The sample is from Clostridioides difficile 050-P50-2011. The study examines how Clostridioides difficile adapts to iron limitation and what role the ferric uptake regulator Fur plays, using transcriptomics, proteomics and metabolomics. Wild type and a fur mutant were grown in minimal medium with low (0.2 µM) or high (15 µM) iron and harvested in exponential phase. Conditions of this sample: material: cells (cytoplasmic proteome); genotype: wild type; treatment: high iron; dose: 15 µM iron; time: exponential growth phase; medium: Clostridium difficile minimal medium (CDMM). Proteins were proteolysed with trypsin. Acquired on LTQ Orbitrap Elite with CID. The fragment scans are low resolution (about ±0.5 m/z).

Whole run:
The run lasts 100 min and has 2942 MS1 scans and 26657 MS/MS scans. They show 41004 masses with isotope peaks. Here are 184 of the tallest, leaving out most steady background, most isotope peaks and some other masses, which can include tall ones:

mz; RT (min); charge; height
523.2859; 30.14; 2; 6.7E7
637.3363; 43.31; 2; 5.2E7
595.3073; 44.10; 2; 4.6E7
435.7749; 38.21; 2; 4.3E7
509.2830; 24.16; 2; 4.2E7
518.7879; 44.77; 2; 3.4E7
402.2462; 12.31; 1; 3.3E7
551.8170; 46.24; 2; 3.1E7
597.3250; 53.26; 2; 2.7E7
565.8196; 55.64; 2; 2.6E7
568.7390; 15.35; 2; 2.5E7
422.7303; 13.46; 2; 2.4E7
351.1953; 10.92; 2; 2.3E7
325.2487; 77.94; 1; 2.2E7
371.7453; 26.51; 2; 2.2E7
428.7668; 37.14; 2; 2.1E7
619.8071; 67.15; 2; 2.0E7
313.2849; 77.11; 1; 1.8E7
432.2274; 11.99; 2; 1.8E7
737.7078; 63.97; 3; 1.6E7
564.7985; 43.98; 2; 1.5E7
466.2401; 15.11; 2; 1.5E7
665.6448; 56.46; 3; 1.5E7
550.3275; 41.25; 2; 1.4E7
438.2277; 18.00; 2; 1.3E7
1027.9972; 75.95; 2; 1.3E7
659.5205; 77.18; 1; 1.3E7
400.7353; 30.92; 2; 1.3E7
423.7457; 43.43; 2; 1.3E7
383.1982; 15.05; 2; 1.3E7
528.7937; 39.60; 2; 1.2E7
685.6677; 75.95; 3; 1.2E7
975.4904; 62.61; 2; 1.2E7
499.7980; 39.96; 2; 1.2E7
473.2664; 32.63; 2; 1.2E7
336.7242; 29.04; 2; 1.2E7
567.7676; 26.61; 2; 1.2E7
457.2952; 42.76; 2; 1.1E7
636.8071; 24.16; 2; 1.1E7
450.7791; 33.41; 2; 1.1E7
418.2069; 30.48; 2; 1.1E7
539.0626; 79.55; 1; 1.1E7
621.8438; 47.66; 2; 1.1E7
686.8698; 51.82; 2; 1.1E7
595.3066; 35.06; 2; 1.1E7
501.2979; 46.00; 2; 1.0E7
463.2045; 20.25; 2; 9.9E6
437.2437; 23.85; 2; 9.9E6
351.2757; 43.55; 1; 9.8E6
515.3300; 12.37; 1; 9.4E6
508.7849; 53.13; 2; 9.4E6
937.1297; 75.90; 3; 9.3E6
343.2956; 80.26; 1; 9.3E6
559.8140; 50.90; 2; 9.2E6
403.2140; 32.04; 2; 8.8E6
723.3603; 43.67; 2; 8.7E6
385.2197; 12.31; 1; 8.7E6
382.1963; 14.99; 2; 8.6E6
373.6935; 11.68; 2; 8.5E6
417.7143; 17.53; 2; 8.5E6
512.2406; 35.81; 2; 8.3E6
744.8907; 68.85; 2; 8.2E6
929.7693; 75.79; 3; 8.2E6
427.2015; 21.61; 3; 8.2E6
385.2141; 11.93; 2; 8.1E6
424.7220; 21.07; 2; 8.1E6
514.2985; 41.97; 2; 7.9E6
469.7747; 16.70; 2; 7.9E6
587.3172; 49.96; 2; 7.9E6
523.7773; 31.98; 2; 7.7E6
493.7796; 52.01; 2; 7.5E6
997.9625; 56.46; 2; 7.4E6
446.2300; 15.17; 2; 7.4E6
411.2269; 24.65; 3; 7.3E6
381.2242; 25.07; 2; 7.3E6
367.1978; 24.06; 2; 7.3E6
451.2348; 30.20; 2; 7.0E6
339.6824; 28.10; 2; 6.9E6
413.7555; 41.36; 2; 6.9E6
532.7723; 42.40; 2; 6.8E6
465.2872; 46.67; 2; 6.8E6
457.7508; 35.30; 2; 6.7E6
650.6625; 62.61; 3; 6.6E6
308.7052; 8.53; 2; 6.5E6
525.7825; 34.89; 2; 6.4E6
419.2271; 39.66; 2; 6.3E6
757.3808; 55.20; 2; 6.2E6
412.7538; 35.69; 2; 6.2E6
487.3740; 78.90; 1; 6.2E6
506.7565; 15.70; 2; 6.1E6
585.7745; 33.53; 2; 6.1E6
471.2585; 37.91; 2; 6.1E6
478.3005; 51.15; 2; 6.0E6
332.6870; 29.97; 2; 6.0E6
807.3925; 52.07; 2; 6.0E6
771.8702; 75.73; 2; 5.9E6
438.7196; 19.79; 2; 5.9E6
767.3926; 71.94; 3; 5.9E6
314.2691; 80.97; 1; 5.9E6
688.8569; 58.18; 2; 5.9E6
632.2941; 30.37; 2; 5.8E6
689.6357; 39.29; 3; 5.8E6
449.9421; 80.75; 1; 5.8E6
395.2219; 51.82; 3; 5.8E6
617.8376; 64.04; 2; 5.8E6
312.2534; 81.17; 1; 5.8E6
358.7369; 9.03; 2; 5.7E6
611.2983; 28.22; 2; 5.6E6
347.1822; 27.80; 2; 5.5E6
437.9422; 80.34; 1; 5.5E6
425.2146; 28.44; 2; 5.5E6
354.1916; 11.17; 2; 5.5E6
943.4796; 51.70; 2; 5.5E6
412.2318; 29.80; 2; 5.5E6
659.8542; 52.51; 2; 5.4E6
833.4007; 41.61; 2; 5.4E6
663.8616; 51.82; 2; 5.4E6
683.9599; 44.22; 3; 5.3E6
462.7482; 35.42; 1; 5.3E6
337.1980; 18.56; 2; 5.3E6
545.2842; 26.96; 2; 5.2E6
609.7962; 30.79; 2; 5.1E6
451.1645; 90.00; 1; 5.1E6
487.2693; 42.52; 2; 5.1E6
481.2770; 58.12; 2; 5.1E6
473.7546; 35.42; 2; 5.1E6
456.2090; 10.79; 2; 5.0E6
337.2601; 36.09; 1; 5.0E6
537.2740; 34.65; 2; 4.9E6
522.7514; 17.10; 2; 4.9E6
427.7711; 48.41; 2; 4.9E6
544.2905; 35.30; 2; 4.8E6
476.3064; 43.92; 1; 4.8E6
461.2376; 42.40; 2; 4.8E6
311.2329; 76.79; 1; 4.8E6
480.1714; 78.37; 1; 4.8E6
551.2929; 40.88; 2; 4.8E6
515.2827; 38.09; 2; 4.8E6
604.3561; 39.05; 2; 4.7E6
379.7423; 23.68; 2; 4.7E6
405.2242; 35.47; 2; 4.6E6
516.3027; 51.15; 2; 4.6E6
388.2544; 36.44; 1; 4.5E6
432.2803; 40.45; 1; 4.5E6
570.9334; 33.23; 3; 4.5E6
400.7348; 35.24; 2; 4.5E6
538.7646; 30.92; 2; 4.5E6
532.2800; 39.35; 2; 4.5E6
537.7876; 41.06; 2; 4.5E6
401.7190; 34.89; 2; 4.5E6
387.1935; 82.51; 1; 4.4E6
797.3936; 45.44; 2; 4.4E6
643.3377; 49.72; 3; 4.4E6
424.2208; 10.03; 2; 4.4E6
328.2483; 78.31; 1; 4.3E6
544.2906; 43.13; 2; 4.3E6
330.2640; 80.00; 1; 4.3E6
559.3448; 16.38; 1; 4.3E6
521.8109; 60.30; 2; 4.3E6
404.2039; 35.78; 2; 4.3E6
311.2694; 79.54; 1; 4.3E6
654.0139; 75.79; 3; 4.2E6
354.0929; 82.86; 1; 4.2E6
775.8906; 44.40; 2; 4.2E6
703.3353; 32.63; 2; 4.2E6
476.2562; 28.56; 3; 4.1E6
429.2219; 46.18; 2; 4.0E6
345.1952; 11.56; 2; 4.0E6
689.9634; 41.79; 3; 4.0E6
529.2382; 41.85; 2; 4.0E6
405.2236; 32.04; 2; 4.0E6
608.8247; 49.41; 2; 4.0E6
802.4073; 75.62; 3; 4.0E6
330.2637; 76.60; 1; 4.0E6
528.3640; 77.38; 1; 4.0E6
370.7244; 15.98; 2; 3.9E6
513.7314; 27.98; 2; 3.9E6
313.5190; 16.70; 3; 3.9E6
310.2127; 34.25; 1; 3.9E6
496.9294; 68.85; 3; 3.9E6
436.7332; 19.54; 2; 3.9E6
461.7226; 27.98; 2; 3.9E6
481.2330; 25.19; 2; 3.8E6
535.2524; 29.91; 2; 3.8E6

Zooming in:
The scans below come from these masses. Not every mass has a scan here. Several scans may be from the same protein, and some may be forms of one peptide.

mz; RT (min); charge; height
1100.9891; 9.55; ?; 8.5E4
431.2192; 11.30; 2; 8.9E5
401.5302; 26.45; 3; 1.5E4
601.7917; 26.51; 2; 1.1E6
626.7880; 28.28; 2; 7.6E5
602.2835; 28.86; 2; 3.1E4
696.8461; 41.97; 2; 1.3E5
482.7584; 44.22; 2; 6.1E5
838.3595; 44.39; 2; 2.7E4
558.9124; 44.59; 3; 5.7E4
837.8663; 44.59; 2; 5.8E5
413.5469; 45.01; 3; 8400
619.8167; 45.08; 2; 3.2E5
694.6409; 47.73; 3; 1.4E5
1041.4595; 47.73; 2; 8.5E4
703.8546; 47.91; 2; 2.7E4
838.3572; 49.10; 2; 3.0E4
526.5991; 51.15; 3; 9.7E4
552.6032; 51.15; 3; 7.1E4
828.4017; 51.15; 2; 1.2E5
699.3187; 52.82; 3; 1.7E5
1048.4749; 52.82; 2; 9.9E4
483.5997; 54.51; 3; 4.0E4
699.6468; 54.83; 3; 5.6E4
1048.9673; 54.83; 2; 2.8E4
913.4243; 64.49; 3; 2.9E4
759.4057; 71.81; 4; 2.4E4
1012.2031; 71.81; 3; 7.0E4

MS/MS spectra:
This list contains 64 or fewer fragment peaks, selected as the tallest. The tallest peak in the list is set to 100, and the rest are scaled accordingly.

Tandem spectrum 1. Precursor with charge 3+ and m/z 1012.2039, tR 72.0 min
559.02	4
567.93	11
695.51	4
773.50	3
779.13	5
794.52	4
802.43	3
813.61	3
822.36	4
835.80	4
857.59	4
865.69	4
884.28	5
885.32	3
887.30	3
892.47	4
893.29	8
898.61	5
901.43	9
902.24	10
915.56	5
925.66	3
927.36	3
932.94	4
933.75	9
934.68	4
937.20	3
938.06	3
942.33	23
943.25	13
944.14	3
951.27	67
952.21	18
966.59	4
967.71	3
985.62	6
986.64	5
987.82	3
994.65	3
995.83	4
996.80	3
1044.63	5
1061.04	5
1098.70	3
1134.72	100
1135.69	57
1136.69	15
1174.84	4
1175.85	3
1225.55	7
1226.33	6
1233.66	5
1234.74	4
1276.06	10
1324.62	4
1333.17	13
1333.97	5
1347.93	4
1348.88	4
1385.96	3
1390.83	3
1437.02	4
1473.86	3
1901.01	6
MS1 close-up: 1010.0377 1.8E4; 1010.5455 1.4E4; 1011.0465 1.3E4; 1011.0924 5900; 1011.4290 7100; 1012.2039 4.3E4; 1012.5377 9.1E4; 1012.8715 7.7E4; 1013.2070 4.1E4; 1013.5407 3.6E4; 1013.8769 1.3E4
Hits: {"TGVLNTTDIESDKVTLNVPATAVYQGISK": "99%"}
Protein: Fibronectin type III domain protein (NCTC13307_04848, A0A381KP94)
Annotated peaks:
ion	m/z
y11 2+	567.93
y6	695.51
y7	794.52
b8	802.43
y8	865.69
b9-NH3	898.61
b17 2+	901.43
b9	915.56
b18-H2O 2+	942.33
b18 2+	951.27
y9	966.59
y9 isotope	967.71
b10	1044.63
y11	1134.72
y11 isotope	1135.69
y22 2+	1174.84
y12	1233.66
y12 isotope	1234.74
y24 2+	1276.06
y25 2+	1333.17
y13	1347.93
y13 isotope	1348.88
b14	1473.86
b18	1901.01

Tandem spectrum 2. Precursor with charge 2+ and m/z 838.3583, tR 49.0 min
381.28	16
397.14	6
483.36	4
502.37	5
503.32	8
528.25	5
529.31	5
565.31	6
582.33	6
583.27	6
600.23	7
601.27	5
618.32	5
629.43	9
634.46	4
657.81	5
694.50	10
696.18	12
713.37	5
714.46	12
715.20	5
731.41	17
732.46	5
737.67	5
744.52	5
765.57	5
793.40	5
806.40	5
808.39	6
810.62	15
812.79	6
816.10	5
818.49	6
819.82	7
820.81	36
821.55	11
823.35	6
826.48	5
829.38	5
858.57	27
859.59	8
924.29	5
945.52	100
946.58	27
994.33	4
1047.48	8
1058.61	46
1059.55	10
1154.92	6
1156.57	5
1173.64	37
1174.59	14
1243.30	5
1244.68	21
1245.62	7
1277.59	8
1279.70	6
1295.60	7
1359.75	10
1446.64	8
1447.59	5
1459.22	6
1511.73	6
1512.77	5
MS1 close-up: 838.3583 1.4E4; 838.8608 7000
Hits: {"NN[+0.9840]SDADLSNDTFYAK": "55%", "N[+0.9840]NSDADLSNDTFYAK": "40%"}
Positional isomers that this scan does not fully resolve.
Protein: Fibronectin type III domain protein (NCTC13307_04848, A0A381KP94)
Annotated peaks, taking the likeliest candidate:
ion	m/z
y3	381.28
b5	503.32
y4	528.25
b6-H2O	600.23
b6	618.32
y5	629.43
b7-H2O	713.37
b7-NH3	714.46
b7	731.41
b7 isotope	732.46
y6	744.52
b8	818.49
y7	858.57
y7 isotope	859.59
y8	945.52
y8 isotope	946.58
b10	1047.48
y9	1058.61
y9 isotope	1059.55
y10-NH3	1156.57
y10	1173.64
y10 isotope	1174.59
y11	1244.68
y11 isotope	1245.62
b12-H2O	1277.59
b12	1295.60
y12	1359.75
y13	1446.64
y13 isotope	1447.59
b14-H2O	1511.73

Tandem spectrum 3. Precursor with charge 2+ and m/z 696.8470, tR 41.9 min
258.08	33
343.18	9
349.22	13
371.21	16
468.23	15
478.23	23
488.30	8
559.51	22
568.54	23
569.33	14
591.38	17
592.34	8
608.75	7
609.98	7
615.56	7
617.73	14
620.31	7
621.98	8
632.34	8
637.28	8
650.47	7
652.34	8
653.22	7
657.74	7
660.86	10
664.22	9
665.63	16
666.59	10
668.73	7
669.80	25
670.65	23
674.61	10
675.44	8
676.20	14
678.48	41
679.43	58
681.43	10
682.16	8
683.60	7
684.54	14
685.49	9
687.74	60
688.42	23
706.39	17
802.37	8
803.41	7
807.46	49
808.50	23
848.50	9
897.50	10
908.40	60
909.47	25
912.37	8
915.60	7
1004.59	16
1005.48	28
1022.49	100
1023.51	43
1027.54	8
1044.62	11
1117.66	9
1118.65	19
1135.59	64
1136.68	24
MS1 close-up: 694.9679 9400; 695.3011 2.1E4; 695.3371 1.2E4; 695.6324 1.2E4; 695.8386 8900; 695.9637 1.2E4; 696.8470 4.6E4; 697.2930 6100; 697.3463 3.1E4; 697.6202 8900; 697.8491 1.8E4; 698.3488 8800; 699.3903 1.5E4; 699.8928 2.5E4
Against scan 1, this peptide measures about 1641.91 Da lighter. Recurring here: that scan's b8, b9 and b10.
Hits: {"TGVLNTTDIESDK": "99%"}
Protein: Fibronectin type III domain protein (NCTC13307_04848, A0A381KP94)
Annotated peaks:
ion	m/z
b3	258.08
a4	343.18
y3	349.22
b4	371.21
b5-NH3	468.23
y4	478.23
y10 2+ or b6-H2O	568.54
y5	591.38
y5 isotope	592.34
parent-H2O 2+	687.74
y6	706.39
b8	802.37
y7	807.46
y7 isotope	808.50
b9-H2O	897.50
y8	908.40
y8 isotope	909.47
b9	915.60
y9-NH3	1005.48
y9	1022.49
y9 isotope	1023.51
b10-NH3	1027.54
b10	1044.62
y10-H2O	1117.66
y10-NH3	1118.65
y10	1135.59
y10 isotope	1136.68

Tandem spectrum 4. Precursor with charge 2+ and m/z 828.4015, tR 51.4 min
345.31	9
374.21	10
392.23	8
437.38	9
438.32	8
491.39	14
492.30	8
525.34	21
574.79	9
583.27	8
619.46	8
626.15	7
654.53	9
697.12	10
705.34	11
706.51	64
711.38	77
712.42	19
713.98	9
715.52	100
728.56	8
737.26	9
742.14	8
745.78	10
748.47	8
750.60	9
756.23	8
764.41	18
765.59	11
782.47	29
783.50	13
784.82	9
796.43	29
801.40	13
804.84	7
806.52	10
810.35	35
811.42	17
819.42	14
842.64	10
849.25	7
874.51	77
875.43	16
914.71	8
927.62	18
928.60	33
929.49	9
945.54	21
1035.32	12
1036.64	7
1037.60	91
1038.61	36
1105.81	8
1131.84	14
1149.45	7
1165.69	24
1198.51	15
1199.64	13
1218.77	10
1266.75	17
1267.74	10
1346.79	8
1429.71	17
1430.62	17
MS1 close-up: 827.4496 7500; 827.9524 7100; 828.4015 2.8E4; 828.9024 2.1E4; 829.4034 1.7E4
Hits: {"LIYTQYYGESGAYK": "99%"}
Protein: Fibronectin type III domain protein (NCTC13307_04848, A0A381KP94)
Annotated peaks:
ion	m/z
b4	491.39
y5	525.34
y10 2+	583.27
b5	619.46
y6	654.53
y12-H2O 2+	706.51
y7	711.38
y7 isotope	712.42
y12 2+	715.52
b6-H2O	764.41
b6-H2O isotope	765.59
b6	782.47
b6 isotope	783.50
parent-H2O 2+	819.42
y8	874.51
y8 isotope	875.43
b7-H2O	927.62
b7-NH3	928.60
b7-NH3 isotope	929.49
b7	945.54
y9	1037.60
y9 isotope	1038.61
y10	1165.69
b10	1218.77
y11	1266.75
y11 isotope	1267.74
b12	1346.79
y12	1429.71
y12 isotope	1430.62

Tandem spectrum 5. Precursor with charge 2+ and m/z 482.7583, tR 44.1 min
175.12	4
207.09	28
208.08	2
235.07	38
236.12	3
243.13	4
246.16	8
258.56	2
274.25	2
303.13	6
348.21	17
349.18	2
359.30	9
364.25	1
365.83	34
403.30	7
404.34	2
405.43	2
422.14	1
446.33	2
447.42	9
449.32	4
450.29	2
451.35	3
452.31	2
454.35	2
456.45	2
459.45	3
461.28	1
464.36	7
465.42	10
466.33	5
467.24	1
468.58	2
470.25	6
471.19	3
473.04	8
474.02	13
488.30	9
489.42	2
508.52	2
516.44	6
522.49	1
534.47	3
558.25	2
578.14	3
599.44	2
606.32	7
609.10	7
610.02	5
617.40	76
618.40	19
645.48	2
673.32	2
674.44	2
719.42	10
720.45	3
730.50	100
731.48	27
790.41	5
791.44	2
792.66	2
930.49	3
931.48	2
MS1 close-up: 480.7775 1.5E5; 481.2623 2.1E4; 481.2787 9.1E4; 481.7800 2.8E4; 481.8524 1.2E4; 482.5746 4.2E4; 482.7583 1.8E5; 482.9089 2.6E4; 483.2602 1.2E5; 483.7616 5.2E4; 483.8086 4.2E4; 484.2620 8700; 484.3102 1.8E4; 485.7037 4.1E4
Hits: {"AYIEELAR": "99%"}
Protein: Fibronectin type III domain protein (NCTC13307_04848, A0A381KP94)
Annotated peaks:
ion	m/z
y1	175.12
a2	207.09
b2	235.07
y2	246.16
b3	348.21
y3	359.30
y6 2+	365.83
y7 2+	447.42
a4	449.32
y4-H2O	470.25
parent-H2O 2+	474.02
y4	488.30
y4 isotope	489.42
b5	606.32
y5	617.40
y5 isotope	618.40
b6	719.42
b6 isotope	720.45
y6	730.50
y6 isotope	731.48
b7	790.41
b7 isotope	791.44

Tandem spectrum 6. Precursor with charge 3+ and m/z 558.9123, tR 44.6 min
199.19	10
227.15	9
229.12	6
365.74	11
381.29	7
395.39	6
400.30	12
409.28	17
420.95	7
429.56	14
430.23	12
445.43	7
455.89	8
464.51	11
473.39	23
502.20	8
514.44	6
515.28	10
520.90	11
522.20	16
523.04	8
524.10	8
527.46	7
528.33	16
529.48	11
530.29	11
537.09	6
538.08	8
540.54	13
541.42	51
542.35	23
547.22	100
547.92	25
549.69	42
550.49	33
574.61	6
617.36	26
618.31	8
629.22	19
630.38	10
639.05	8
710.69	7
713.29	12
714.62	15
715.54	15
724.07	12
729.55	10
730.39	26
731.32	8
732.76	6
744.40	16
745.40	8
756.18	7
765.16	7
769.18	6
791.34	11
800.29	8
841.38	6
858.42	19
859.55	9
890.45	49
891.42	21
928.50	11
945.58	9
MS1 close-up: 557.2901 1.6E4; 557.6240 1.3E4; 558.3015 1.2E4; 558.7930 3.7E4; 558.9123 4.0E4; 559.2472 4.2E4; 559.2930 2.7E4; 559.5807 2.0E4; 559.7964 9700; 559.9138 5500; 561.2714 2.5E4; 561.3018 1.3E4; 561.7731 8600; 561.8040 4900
Hits: {"NNSDADLSNDTFYAK": "99%"}
Protein: Fibronectin type III domain protein (NCTC13307_04848, A0A381KP94)
Annotated peaks:
ion	m/z
b2	229.12
b7 2+	365.74
y3	381.29
b8-H2O 2+	400.30
b8 2+	409.28
y8 2+	473.39
b5	502.20
y4	528.33
b6	617.36
b6 isotope	618.31
y5	629.22
y5 isotope	630.38
y13 2+	724.07
b13 2+	729.55
b7	730.39
b7 isotope	731.32
y6	744.40
y6 isotope	745.40
y7-NH3	841.38
y7	858.42
y7 isotope	859.55
y8	945.58

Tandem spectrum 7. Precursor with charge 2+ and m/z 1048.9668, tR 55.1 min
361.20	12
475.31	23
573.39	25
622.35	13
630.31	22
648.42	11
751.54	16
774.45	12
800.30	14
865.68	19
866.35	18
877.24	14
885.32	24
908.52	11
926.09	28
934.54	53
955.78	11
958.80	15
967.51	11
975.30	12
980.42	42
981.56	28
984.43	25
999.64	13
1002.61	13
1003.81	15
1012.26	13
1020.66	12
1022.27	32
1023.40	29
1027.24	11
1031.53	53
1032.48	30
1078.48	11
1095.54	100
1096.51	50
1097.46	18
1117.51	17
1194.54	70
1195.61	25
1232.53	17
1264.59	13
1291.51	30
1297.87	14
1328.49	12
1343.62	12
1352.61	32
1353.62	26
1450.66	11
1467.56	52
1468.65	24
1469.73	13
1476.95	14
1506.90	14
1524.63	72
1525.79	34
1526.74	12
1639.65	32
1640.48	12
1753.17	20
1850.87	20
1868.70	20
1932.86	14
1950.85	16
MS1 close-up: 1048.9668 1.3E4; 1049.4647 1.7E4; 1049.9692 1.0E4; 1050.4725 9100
Hits: {"TQDLDGN[+0.9840]GTVDDNEFNLTK": "95%"}
Protein: Fibronectin type III domain protein (NCTC13307_04848, A0A381KP94)
Annotated peaks:
ion	m/z
y3	361.20
y4	475.31
y5	622.35
b6	630.31
y11 2+	648.42
y6	751.54
b9-H2O	885.32
y17 2+	934.54
y8	980.42
y8 isotope	981.56
b10-H2O	984.43
y9-NH3	1078.48
y9	1095.54
y9 isotope	1096.51
b11	1117.51
y10	1194.54
y10 isotope	1195.61
b12	1232.53
b13-H2O	1328.49
y12	1352.61
y12 isotope	1353.62
y13-NH3	1450.66
y13	1467.56
y13 isotope	1468.65
y14	1524.63
y14 isotope	1525.79
y15	1639.65
y15 isotope	1640.48
y17-NH3	1850.87
b18-H2O	1932.86
b18	1950.85

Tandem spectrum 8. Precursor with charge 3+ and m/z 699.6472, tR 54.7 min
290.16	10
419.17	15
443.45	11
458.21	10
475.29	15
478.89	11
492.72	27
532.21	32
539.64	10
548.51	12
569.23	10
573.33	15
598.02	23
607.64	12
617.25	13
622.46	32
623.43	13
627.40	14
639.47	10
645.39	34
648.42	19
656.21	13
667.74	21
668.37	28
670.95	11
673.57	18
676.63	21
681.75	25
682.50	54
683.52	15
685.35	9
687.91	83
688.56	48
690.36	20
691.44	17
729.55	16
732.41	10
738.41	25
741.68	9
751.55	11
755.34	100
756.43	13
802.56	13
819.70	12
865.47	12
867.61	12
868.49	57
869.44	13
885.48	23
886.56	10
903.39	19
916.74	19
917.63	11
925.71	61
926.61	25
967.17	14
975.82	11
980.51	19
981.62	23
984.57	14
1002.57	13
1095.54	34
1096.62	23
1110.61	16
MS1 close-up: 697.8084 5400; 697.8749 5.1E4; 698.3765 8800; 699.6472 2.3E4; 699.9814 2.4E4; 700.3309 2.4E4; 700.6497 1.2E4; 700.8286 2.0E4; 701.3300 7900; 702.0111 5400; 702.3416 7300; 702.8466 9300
The same neutral mass as scan 7, at another charge and at about the same time. Recurring here: that scan's y4, y5, y6, y8, y9 and y11 2+.
Hits: {"TQDLDGN[+0.9840]GTVDDNEFNLTK": "90%"}
Protein: Fibronectin type III domain protein (NCTC13307_04848, A0A381KP94)
Annotated peaks:
ion	m/z
b4	458.21
y4	475.29
y9 2+	548.51
b5	573.33
y10 2+	598.02
y5	622.46
y5 isotope	623.43
y11 2+	648.42
b14 2+	738.41
y6	751.55
y7	865.47
b9	903.39
b17 2+	925.71
y8	980.51
b10	1002.57
y9	1095.54
y9 isotope	1096.62

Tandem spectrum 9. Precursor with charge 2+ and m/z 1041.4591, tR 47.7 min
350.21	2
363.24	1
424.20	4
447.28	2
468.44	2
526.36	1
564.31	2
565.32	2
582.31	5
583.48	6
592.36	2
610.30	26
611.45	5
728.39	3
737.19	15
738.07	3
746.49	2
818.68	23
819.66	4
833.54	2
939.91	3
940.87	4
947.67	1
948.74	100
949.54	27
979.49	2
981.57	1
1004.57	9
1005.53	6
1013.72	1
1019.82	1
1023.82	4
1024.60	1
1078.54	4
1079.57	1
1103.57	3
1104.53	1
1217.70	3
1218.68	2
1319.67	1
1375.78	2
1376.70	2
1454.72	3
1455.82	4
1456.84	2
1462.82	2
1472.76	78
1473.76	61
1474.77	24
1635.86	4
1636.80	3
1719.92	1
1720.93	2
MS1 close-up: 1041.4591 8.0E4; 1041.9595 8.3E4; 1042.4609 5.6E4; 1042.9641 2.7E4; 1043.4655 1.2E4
Hits: {"GEPYYPGTNVGNSYGYSEK": "99%"}
Protein: Fibronectin type III domain protein (NCTC13307_04848, A0A381KP94)
Annotated peaks:
ion	m/z
b4	447.28
y4	526.36
a5	582.31
y5	583.48
b5-H2O	592.36
b5	610.30
b5 isotope	611.45
y6-H2O	728.39
y14 2+	737.19
y15 2+	818.68
y7	833.54
y17 2+	948.74
b9	979.49
y9	1004.57
y9 isotope	1005.53
b10	1078.54
b10 isotope	1079.57
y10	1103.57
y10 isotope	1104.53
y11	1217.70
y11 isotope	1218.68
b13-NH3	1319.67
y13	1375.78
y13 isotope	1376.70
y14-H2O	1454.72
y14-NH3	1455.82
y14-NH3 isotope	1456.84
y14	1472.76
y14 isotope	1473.76
y15	1635.86
y15 isotope	1636.80
b16	1719.92
b16 isotope	1720.93

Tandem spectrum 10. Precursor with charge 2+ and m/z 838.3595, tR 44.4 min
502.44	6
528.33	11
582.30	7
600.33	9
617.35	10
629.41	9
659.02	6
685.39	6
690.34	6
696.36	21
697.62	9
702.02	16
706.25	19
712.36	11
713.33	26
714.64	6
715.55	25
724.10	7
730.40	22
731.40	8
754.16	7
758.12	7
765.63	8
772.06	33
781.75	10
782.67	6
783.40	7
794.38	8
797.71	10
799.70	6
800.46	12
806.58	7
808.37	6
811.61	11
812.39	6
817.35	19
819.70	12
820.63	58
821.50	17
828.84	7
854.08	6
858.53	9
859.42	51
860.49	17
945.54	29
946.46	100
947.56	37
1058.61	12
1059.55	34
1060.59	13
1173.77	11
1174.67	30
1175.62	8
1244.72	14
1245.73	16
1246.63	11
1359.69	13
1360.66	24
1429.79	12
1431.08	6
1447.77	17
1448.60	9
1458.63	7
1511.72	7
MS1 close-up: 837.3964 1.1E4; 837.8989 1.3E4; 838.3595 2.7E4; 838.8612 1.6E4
Relative to scan 6, this peptide measures about 0.99 Da heavier. Recurring here: that scan's b5, b6, b7, y4 and y5.
Hits: {"NNSDADLSN[+0.9840]DTFYAK": "95%"}
Protein: Fibronectin type III domain protein (NCTC13307_04848, A0A381KP94)
Annotated peaks:
ion	m/z
b5	502.44
y4	528.33
b6-NH3	600.33
b6	617.35
y5	629.41
b7-H2O	712.36
b7-NH3	713.33
y13-H2O 2+	715.55
b7	730.40
b7 isotope	731.40
b8-NH3	800.46
b8	817.35
y7	859.42
y7 isotope	860.49
y8	946.46
y8 isotope	947.56
y9	1059.55
y9 isotope	1060.59
y10	1174.67
y10 isotope	1175.62
y11	1245.73
y11 isotope	1246.63
y12	1360.66
y13	1447.77
y13 isotope	1448.60
b13	1458.63
b14-H2O	1511.72

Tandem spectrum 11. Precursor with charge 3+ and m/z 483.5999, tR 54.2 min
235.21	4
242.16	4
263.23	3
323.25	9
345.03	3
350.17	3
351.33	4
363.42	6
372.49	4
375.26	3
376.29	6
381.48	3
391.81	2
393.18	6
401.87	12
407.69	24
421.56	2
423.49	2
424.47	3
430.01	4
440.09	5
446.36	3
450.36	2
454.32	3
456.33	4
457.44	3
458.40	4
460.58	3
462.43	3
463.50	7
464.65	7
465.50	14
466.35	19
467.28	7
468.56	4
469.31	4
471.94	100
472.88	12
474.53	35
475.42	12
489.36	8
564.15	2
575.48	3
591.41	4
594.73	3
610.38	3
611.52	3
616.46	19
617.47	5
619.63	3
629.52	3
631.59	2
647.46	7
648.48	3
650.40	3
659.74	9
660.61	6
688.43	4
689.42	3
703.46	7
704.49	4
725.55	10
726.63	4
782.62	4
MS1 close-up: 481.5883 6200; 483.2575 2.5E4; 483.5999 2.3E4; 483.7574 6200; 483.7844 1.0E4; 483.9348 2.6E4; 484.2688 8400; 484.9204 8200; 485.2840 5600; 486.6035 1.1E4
Hits: {"IPHLNLNGTINDK": "95%"}
Protein: Fibronectin type III domain protein (NCTC13307_04848, A0A381KP94)
Annotated peaks:
ion	m/z
y3	376.29
b7 2+	401.87
b9-H2O 2+	471.94
y4	489.36
b5	575.48
y6	647.46
y6 isotope	648.48
y12-H2O 2+ or y12-NH3 2+	659.74
b6	688.43

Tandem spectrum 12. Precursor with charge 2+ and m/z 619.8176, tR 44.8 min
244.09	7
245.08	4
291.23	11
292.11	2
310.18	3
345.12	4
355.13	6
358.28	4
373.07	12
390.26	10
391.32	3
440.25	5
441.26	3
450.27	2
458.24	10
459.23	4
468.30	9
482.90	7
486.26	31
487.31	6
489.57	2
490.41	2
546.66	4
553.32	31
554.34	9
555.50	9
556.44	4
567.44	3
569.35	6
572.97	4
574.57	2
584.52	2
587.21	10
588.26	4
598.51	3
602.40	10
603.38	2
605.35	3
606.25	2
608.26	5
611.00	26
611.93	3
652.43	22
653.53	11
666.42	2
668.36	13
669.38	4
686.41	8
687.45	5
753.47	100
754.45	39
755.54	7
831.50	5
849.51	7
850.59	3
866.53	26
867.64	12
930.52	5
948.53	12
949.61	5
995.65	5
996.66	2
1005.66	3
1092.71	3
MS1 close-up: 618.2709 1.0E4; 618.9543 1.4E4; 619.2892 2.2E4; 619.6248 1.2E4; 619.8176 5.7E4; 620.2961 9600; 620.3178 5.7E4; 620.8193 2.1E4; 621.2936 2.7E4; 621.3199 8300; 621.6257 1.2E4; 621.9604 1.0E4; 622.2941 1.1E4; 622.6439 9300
Hits: {"AGDEITVYVGSK": "99%"}
Protein: Fibronectin type III domain protein (NCTC13307_04848, A0A381KP94)
Annotated peaks:
ion	m/z
b3	244.09
y3	291.23
a4	345.12
b4-H2O	355.13
b4	373.07
y4	390.26
y4 isotope	391.32
a5	458.24
b5-H2O	468.30
b5	486.26
b5 isotope	487.31
y5	553.32
y5 isotope	554.34
b6-H2O	569.35
b6	587.21
b6 isotope	588.26
parent-H2O 2+	611.00
y6	652.43
y6 isotope	653.53
b7-H2O	668.36
b7-H2O isotope	669.38
b7	686.41
b7 isotope	687.45
y7	753.47
y7 isotope	754.45
b8-H2O	831.50
y8	866.53
y8 isotope	867.64
b9-H2O	930.52
b9	948.53
b9 isotope	949.61
y9	995.65
y9 isotope	996.66
b10	1005.66

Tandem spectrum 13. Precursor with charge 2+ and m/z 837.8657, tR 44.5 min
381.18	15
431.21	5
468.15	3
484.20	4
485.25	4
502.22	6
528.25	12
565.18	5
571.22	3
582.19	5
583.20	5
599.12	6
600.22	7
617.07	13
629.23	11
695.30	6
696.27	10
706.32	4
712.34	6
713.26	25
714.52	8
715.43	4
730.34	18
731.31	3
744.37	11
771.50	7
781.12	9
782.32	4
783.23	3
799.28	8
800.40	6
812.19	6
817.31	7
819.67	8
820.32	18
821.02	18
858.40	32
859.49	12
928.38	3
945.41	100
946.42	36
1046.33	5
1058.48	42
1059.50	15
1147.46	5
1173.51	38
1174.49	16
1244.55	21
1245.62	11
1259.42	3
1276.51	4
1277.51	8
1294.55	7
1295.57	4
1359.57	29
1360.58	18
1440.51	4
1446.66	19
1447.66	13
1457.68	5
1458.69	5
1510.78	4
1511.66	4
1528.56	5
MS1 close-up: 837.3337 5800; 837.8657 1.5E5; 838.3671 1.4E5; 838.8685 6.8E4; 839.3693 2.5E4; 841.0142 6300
Same neutral mass as scan 6, at another charge and at about the same time. Recurring here: scan 6's b6, b7, y3, y4, y5, y6, y7 and y8.
Hits: {"NNSDADLSNDTFYAK": "99%"}
Protein: Fibronectin type III domain protein (NCTC13307_04848, A0A381KP94)
Annotated peaks:
ion	m/z
y3	381.18
b4	431.21
b5-H2O	484.20
b5-NH3	485.25
b5	502.22
y4	528.25
b6-H2O	599.12
b6-NH3	600.22
b6	617.07
y5	629.23
b7-H2O	712.34
b7-NH3	713.26
b7	730.34
b7 isotope	731.31
y6	744.37
y14 2+	781.12
b8-H2O	799.28
b8	817.31
y7	858.40
y7 isotope	859.49
y8-NH3	928.38
y8	945.41
y8 isotope	946.42
b10	1046.33
y9	1058.48
y9 isotope	1059.50
b11	1147.46
y10	1173.51
y10 isotope	1174.49
y11	1244.55
y11 isotope	1245.62
b12-H2O	1276.51
b12-NH3	1277.51
b12	1294.55
b12 isotope	1295.57
y12	1359.57
y12 isotope	1360.58
b13-NH3	1440.51
y13	1446.66
y13 isotope	1447.66
b13	1457.68
b13 isotope	1458.69
b14	1528.56

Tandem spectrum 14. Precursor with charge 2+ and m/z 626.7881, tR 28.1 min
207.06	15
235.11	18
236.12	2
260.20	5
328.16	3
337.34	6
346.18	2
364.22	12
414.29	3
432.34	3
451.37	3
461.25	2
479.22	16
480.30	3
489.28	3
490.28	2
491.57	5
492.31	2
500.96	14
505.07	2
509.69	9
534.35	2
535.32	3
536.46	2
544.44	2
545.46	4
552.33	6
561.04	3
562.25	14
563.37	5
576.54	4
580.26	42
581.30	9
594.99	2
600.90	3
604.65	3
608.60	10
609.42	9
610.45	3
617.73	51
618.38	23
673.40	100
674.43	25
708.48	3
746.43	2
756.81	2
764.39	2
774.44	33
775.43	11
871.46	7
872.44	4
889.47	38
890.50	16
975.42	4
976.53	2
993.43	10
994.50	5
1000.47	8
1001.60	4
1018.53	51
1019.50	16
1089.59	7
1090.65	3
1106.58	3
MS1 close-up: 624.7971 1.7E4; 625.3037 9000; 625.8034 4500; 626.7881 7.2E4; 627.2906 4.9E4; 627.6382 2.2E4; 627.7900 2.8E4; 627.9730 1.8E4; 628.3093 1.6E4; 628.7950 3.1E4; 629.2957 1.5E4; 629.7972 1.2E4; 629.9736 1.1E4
Hits: {"YAEDTPSGGDIK": "99%"}
Protein: Fibronectin type III domain protein (NCTC13307_04848, A0A381KP94)
Annotated peaks:
ion	m/z
a2	207.06
b2	235.11
y2	260.20
y7 2+	337.34
b3-H2O	346.18
b3	364.22
y4-H2O	414.29
y4	432.34
a4	451.37
b4-H2O	461.25
b4	479.22
b4 isotope	480.30
y5	489.28
y10-H2O 2+	500.96
y10 2+	509.69
y11 2+	545.46
a5	552.33
b5-H2O	562.25
b5-H2O isotope	563.37
b5	580.26
b5 isotope	581.30
parent-H2O 2+	617.73
y7	673.40
y7 isotope	674.43
b7-H2O	746.43
b7	764.39
y8	774.44
y8 isotope	775.43
y9-H2O	871.46
y9	889.47
y9 isotope	890.50
b10-H2O	975.42
b10-H2O isotope	976.53
b10	993.43
b10 isotope	994.50
y10-H2O	1000.47
y10-H2O isotope	1001.60
y10	1018.53
y10 isotope	1019.50
y11	1089.59
y11 isotope	1090.65
b11	1106.58

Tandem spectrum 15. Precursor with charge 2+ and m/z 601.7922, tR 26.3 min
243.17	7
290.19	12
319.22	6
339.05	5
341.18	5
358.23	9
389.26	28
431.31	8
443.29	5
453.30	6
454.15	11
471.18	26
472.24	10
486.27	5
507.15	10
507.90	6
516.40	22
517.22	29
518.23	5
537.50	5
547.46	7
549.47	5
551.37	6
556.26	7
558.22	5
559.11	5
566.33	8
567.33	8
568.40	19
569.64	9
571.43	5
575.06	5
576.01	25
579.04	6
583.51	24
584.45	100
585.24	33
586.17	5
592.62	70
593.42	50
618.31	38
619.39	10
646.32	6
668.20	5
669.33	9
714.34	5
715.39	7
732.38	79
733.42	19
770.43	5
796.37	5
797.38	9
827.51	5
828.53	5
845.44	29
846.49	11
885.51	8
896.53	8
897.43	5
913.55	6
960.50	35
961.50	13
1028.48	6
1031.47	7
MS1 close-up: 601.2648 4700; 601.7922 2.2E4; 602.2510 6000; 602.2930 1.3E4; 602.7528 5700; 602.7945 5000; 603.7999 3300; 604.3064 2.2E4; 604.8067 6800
Hits: {"GNADLNTQVDR": "99%"}
Protein: Fibronectin type III domain protein (NCTC13307_04848, A0A381KP94)
Annotated peaks:
ion	m/z
b3	243.17
y2	290.19
b4-NH3	341.18
b4	358.23
y3	389.26
b5-H2O	453.30
b5-NH3	454.15
b5	471.18
b5 isotope	472.24
y9 2+	516.40
y4	517.22
y4 isotope	518.23
parent-H2O 2+	592.62
y5	618.31
y5 isotope	619.39
b7-H2O	668.20
b7-NH3	669.33
y6-H2O	714.34
y6-NH3	715.39
y6	732.38
y6 isotope	733.42
b8-H2O	796.37
b8-NH3	797.38
y7-H2O	827.51
y7	845.44
y7 isotope	846.49
b9	913.55
y8	960.50
y8 isotope	961.50
b10	1028.48
y9	1031.47

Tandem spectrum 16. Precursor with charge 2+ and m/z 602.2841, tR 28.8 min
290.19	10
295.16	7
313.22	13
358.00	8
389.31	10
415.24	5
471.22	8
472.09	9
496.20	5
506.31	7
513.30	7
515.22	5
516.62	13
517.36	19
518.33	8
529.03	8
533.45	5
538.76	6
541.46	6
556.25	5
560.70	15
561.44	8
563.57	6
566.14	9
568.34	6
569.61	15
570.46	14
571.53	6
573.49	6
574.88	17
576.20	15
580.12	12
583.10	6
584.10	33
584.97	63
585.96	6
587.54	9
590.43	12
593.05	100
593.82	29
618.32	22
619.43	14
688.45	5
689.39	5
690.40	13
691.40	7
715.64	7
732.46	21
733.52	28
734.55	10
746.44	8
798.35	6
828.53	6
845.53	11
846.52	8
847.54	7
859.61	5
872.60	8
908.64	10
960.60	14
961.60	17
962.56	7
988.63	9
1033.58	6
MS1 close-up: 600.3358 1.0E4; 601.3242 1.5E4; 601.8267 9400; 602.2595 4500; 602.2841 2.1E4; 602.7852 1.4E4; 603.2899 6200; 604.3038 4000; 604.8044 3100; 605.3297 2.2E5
Against scan 15, this peptide measures about 0.98 Da heavier. Shared peaks include that scan's b5, y2, y3, y4 and y5.
Hits: {"GNADLN[+0.9840]TQVDR": "70%", "GN[+0.9840]ADLNTQVDR": "20%", "GNADLNTQ[+0.9840]VDR": "5%"}
Positional isomers that this scan does not fully resolve.
Protein: Fibronectin type III domain protein (NCTC13307_04848, A0A381KP94)
Annotated peaks, taking the likeliest candidate:
ion	m/z
y2	290.19
y3	389.31
b5	471.22
y4	517.36
y4 isotope	518.33
b6-H2O	568.34
parent-H2O 2+	593.05
y5	618.32
y6	733.52
y6 isotope	734.55
b8-NH3	798.35
y7-H2O	828.53
y8	961.60
y8 isotope	962.56

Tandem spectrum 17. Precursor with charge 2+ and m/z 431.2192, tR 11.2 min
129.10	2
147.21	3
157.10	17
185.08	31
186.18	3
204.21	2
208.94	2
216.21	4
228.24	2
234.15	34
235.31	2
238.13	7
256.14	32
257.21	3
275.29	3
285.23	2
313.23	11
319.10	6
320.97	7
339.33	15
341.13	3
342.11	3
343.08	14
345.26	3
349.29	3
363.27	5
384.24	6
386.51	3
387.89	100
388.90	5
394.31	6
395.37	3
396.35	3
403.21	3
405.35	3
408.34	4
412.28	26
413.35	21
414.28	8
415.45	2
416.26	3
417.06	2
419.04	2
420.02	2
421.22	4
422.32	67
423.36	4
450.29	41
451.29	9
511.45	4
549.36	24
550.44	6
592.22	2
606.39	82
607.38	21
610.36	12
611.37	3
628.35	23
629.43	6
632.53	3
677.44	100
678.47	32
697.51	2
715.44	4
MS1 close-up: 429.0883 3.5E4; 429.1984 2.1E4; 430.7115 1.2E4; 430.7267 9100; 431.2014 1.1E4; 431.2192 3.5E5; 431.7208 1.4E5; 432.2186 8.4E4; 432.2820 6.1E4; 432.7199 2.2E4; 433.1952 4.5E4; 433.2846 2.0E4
Hits: {"SPAGVSESK": "99%"}
Protein: Fibronectin type III domain protein (NCTC13307_04848, A0A381KP94)
Annotated peaks:
ion	m/z
y1-H2O	129.10
y1	147.21
a2	157.10
b2	185.08
y2-H2O	216.21
a3	228.24
y2	234.15
b3-H2O	238.13
b3	256.14
a4	285.23
b4	313.23
y7 2+	339.33
y3-H2O	345.26
y3	363.27
a5	384.24
y8 2+	387.89
b5-H2O	394.31
b5	412.28
parent-H2O 2+	422.32
y4	450.29
y4 isotope	451.29
y5	549.36
y5 isotope	550.44
y6	606.39
y6 isotope	607.38
b7-H2O	610.36
b7-H2O isotope	611.37
b7	628.35
b7 isotope	629.43
y7	677.44
y7 isotope	678.47
b8	715.44

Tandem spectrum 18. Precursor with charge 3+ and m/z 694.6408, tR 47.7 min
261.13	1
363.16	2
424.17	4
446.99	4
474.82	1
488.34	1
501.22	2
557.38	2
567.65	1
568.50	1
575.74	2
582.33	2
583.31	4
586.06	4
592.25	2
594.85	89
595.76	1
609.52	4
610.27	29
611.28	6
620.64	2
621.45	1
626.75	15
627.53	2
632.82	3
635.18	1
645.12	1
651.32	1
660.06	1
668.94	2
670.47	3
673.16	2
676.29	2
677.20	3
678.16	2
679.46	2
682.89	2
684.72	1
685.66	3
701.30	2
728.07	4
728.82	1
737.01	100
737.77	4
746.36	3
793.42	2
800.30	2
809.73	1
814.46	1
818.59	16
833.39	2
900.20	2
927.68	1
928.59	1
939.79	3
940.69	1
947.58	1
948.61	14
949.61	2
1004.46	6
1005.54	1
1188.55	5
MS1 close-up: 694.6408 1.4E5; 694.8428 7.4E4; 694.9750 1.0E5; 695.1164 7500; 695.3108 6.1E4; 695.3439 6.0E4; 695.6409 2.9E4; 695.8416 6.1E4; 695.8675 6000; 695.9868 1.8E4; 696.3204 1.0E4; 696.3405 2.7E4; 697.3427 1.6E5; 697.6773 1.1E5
The same neutral mass as scan 9, in a different charge state and at about the same time. Recurring here: that scan's b5, y5, y9, y14 2+, y15 2+ and y17 2+.
Hits: {"GEPYYPGTNVGNSYGYSEK": "99%"}
Protein: Fibronectin type III domain protein (NCTC13307_04848, A0A381KP94)
Annotated peaks:
ion	m/z
y5	583.31
y11 2+	609.52
b5	610.27
b5 isotope	611.28
y14-H2O 2+	728.07
y14 2+	737.01
y15 2+	818.59
y17 2+	948.61
y9	1004.46
y9 isotope	1005.54

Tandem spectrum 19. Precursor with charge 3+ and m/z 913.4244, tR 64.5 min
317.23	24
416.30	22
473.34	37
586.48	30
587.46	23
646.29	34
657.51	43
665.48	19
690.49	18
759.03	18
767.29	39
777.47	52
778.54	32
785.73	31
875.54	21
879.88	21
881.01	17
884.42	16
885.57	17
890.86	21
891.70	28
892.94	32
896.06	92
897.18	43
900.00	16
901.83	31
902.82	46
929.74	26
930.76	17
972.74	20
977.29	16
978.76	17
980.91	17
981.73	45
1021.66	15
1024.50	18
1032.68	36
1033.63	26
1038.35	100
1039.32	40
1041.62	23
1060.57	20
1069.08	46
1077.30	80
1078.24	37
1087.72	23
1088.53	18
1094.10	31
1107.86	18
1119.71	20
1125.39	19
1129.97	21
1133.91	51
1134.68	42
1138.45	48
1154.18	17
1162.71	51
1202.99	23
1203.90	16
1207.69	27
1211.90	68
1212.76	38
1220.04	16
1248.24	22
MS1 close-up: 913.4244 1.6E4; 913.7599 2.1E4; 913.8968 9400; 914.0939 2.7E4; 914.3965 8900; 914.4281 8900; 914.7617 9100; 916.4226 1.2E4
Hits: {"NGQYTVNSNNLGM[+15.9949]QN[+0.9840]DWQALGVAAR": "45%", "NGQYTVNSNNLGM[+15.9949]Q[+0.9840]NDWQALGVAAR": "15%"}
Positional isomers that this scan does not fully resolve.
Protein: Fibronectin type III domain protein (NCTC13307_04848, A0A381KP94), if the peptide is right
Annotated peaks, taking the likeliest candidate:
ion	m/z
y3	317.23
y4	416.30
y5	473.34
y6	586.48
y7	657.51
y12 2+	665.48
y14 2+	767.29
b7	777.47
b7 isotope	778.54
y8	785.73
b16-H2O 2+	875.54
b16 2+	884.42
y18-H2O 2+	972.74
y18 2+	981.73
b18-H2O 2+	1032.68
y19 2+	1038.35
b18 2+	1041.62
b19 2+	1077.30
b20 2+	1133.91
y21 2+	1138.45
b22 2+	1211.90
y22 2+	1220.04

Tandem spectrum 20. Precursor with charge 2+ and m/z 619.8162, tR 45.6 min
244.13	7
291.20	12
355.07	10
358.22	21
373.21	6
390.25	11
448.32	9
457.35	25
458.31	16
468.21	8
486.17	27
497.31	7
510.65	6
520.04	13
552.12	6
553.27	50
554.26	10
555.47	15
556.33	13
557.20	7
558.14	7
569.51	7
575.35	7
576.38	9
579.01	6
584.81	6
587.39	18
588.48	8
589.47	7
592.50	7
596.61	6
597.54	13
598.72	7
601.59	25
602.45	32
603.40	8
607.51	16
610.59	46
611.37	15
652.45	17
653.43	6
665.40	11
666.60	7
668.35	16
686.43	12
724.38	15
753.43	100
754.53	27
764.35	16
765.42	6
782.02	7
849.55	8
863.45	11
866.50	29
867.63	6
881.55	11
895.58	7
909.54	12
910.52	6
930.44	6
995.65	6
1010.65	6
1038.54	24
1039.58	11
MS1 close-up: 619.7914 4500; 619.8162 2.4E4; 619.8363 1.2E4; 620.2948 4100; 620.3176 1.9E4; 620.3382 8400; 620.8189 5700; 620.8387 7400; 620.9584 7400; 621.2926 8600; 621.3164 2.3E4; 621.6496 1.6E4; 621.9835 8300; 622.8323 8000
The same precursor as scan 12. Shared peaks include that scan's b7, y3, y4, y5, y6, y7, y8 and y9.
Hits: {"AGDEITVYVGSK": "99%"}
Protein: Fibronectin type III domain protein (NCTC13307_04848, A0A381KP94)
Annotated peaks:
ion	m/z
b3	244.13
y3	291.20
b4-H2O	355.07
y4	390.25
b5-H2O	468.21
b5	486.17
y5	553.27
y5 isotope	554.26
b6	587.39
b6 isotope	588.48
parent-H2O 2+	610.59
y6	652.45
y6 isotope	653.43
b7-H2O	668.35
b7	686.43
y7	753.43
y7 isotope	754.53
y8	866.50
y8 isotope	867.63
b9-H2O	930.44
y9	995.65

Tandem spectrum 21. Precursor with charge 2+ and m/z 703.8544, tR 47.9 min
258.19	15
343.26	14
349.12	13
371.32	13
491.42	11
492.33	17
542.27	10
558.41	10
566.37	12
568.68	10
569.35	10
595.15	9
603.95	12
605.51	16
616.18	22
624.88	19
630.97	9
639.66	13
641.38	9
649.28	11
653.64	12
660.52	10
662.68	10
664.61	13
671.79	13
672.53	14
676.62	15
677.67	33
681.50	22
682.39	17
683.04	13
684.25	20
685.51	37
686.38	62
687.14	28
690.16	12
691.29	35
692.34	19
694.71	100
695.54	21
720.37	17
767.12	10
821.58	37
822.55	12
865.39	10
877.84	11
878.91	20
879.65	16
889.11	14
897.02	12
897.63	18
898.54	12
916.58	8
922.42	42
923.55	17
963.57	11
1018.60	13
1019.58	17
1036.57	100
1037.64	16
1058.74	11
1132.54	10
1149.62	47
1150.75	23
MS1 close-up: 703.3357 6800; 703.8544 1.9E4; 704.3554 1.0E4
Against scan 3, the neutral mass is about 14.01 Da heavier. Shared peaks include scan 3's b3, b4 and y3. Moved by the same mass: scan 3's y4 to 492.33, y5 to 605.51, y6 to 720.37, y7 to 821.58, y8 to 922.42.
Hits: {"TGVLNTTDIE[+14.0157]SDK": "90%"}
Protein: Fibronectin type III domain protein (NCTC13307_04848, A0A381KP94)
Annotated peaks:
ion	m/z
b3	258.19
a4	343.26
y3	349.12
b4	371.32
y4	492.33
a6	558.41
b6-NH3	569.35
y5	605.51
y11 2+	624.88
parent-H2O 2+	694.71
y6	720.37
y7	821.58
y7 isotope	822.55
y8	922.42
y8 isotope	923.55
y9	1036.57
y9 isotope	1037.64
y10-NH3	1132.54
y10	1149.62
y10 isotope	1150.75

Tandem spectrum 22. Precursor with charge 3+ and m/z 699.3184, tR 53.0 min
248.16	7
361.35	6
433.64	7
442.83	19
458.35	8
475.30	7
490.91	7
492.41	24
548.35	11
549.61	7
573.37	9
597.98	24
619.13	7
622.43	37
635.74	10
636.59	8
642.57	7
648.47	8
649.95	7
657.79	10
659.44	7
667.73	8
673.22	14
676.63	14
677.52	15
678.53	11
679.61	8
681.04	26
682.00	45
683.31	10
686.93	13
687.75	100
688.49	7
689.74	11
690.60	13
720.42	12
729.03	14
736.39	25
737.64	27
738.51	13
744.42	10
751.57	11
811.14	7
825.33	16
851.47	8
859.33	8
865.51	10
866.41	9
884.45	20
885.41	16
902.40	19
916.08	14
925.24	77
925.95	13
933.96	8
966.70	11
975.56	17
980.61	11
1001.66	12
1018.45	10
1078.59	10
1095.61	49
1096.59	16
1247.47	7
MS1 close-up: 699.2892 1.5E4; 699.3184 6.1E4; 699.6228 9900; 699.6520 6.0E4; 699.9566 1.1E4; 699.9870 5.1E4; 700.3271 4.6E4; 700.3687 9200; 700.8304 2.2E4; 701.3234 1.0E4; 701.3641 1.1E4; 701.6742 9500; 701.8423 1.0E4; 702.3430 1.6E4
Compared with scan 7, this peptide measures about 0.99 Da lighter. Recurring here: that scan's y3, y4, y5, y6, y8, y9 and y11 2+.
Hits: {"TQDLDGNGTVDDNEFNLTK": "99%"}
Protein: Fibronectin type III domain protein (NCTC13307_04848, A0A381KP94)
Annotated peaks:
ion	m/z
y2	248.16
y3	361.35
b9-H2O 2+	442.83
b4 or y4-NH3	458.35
y4	475.30
y8 2+	490.91
b10-H2O 2+	492.41
y9 2+	548.35
b5	573.37
y10 2+	597.98
y5	622.43
y11 2+	648.47
b13 2+	673.22
b14-H2O 2+	729.03
b7	744.42
y6	751.57
b16-H2O 2+	859.33
y7	865.51
b9-H2O	884.45
b9	902.40
b17-H2O 2+	916.08
b17 2+	925.24
y17 2+	933.96
b18-H2O 2+	966.70
b18 2+	975.56
y8	980.61
b10	1001.66
y9	1095.61
y9 isotope	1096.59

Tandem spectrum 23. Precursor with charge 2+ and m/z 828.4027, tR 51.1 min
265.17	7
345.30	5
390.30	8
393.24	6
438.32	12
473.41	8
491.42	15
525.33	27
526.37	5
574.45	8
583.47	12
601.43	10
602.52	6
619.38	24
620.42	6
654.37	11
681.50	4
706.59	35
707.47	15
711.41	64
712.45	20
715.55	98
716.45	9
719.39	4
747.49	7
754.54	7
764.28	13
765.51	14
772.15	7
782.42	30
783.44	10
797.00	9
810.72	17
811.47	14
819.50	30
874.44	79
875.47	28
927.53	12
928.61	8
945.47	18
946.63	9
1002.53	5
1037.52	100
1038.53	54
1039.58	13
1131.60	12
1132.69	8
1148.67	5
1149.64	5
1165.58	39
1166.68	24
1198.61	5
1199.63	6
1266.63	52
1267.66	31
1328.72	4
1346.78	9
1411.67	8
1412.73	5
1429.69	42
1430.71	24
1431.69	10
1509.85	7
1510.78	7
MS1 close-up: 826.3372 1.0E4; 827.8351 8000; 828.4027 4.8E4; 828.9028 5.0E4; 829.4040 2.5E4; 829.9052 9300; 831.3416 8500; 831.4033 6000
Same precursor as scan 4 and at about the same time. Shared peaks include scan 4's y7, y8, y9, y10, y10 2+, y11, y12 and y12 2+.
Hits: {"LIYTQYYGESGAYK": "99%"}
Protein: Fibronectin type III domain protein (NCTC13307_04848, A0A381KP94)
Annotated peaks:
ion	m/z
b3	390.30
y4	438.32
b4-H2O	473.41
b4	491.42
y5	525.33
y5 isotope	526.37
y10-H2O 2+	574.45
y10 2+	583.47
b5-H2O	601.43
b5	619.38
b5 isotope	620.42
y6	654.37
y12-H2O 2+	706.59
y7	711.41
y7 isotope	712.45
y12 2+	715.55
a6	754.54
b6-NH3	765.51
y13 2+	772.15
b6	782.42
b6 isotope	783.44
parent-H2O 2+	819.50
y8	874.44
y8 isotope	875.47
b7-H2O	927.53
b7-H2O isotope	928.61
b7	945.47
b7 isotope	946.63
b8	1002.53
y9	1037.52
y9 isotope	1038.53
b9	1131.60
b9 isotope	1132.69
y10-NH3	1148.67
y10-NH3 isotope	1149.64
y10	1165.58
y10 isotope	1166.68
y11	1266.63
y11 isotope	1267.66
b12-H2O	1328.72
b12	1346.78
y12-H2O	1411.67
y12	1429.69
y12 isotope	1430.71
b13	1509.85
b13 isotope	1510.78

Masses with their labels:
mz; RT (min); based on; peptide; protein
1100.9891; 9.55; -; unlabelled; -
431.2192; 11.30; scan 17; SPAGVSESK; Fibronectin type III domain protein (A0A381KP94)
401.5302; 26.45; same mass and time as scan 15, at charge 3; GNADLNTQVDR; Fibronectin type III domain protein (A0A381KP94)
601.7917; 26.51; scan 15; GNADLNTQVDR; Fibronectin type III domain protein (A0A381KP94)
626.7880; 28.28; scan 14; YAEDTPSGGDIK; Fibronectin type III domain protein (A0A381KP94)
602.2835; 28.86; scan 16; GNADLN[+0.9840]TQVDR (site uncertain); Fibronectin type III domain protein (A0A381KP94)
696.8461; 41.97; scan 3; TGVLNTTDIESDK; Fibronectin type III domain protein (A0A381KP94)
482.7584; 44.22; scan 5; AYIEELAR; Fibronectin type III domain protein (A0A381KP94)
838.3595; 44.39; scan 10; NNSDADLSN[+0.9840]DTFYAK; Fibronectin type III domain protein (A0A381KP94)
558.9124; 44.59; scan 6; NNSDADLSNDTFYAK; Fibronectin type III domain protein (A0A381KP94)
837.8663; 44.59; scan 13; NNSDADLSNDTFYAK; Fibronectin type III domain protein (A0A381KP94)
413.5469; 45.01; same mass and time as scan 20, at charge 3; AGDEITVYVGSK; Fibronectin type III domain protein (A0A381KP94)
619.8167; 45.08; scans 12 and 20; AGDEITVYVGSK; Fibronectin type III domain protein (A0A381KP94)
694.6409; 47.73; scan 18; GEPYYPGTNVGNSYGYSEK; Fibronectin type III domain protein (A0A381KP94)
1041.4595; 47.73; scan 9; GEPYYPGTNVGNSYGYSEK; Fibronectin type III domain protein (A0A381KP94)
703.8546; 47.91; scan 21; TGVLNTTDIE[+14.0157]SDK; Fibronectin type III domain protein (A0A381KP94)
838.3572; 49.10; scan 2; NN[+0.9840]SDADLSNDTFYAK (site uncertain); Fibronectin type III domain protein (A0A381KP94)
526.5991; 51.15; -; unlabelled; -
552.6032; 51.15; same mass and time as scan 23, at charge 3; LIYTQYYGESGAYK; Fibronectin type III domain protein (A0A381KP94)
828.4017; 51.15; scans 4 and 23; LIYTQYYGESGAYK; Fibronectin type III domain protein (A0A381KP94)
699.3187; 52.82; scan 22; TQDLDGNGTVDDNEFNLTK; Fibronectin type III domain protein (A0A381KP94)
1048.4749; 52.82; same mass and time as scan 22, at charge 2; TQDLDGNGTVDDNEFNLTK; Fibronectin type III domain protein (A0A381KP94)
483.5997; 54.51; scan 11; IPHLNLNGTINDK; Fibronectin type III domain protein (A0A381KP94)
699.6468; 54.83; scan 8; TQDLDGN[+0.9840]GTVDDNEFNLTK; Fibronectin type III domain protein (A0A381KP94)
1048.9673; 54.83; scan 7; TQDLDGN[+0.9840]GTVDDNEFNLTK; Fibronectin type III domain protein (A0A381KP94)
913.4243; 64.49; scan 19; NGQYTVNSNNLGM[+15.9949]QN[+0.9840]DWQALGVAAR (only a guess); Fibronectin type III domain protein (A0A381KP94), if the peptide is right
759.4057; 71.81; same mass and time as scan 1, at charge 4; TGVLNTTDIESDKVTLNVPATAVYQGISK; Fibronectin type III domain protein (A0A381KP94)
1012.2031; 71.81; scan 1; TGVLNTTDIESDKVTLNVPATAVYQGISK; Fibronectin type III domain protein (A0A381KP94)

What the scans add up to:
- Scans 1, 2, 3, 4, 5, 6, 7, 8, 9, 10, 11, 12, 13, 14, 15, 16, 17, 18, 20, 21, 22 and 23: 12 peptides of Fibronectin type III domain protein (NCTC13307_04848, A0A381KP94). These scans cover residues 947-958, 965-978, 1011-1022, 1031-1052, 1057-1064, 1071-1129, 1153-1171 and 1320-1334 of its 1925 residues. Scan 19 may belong here too.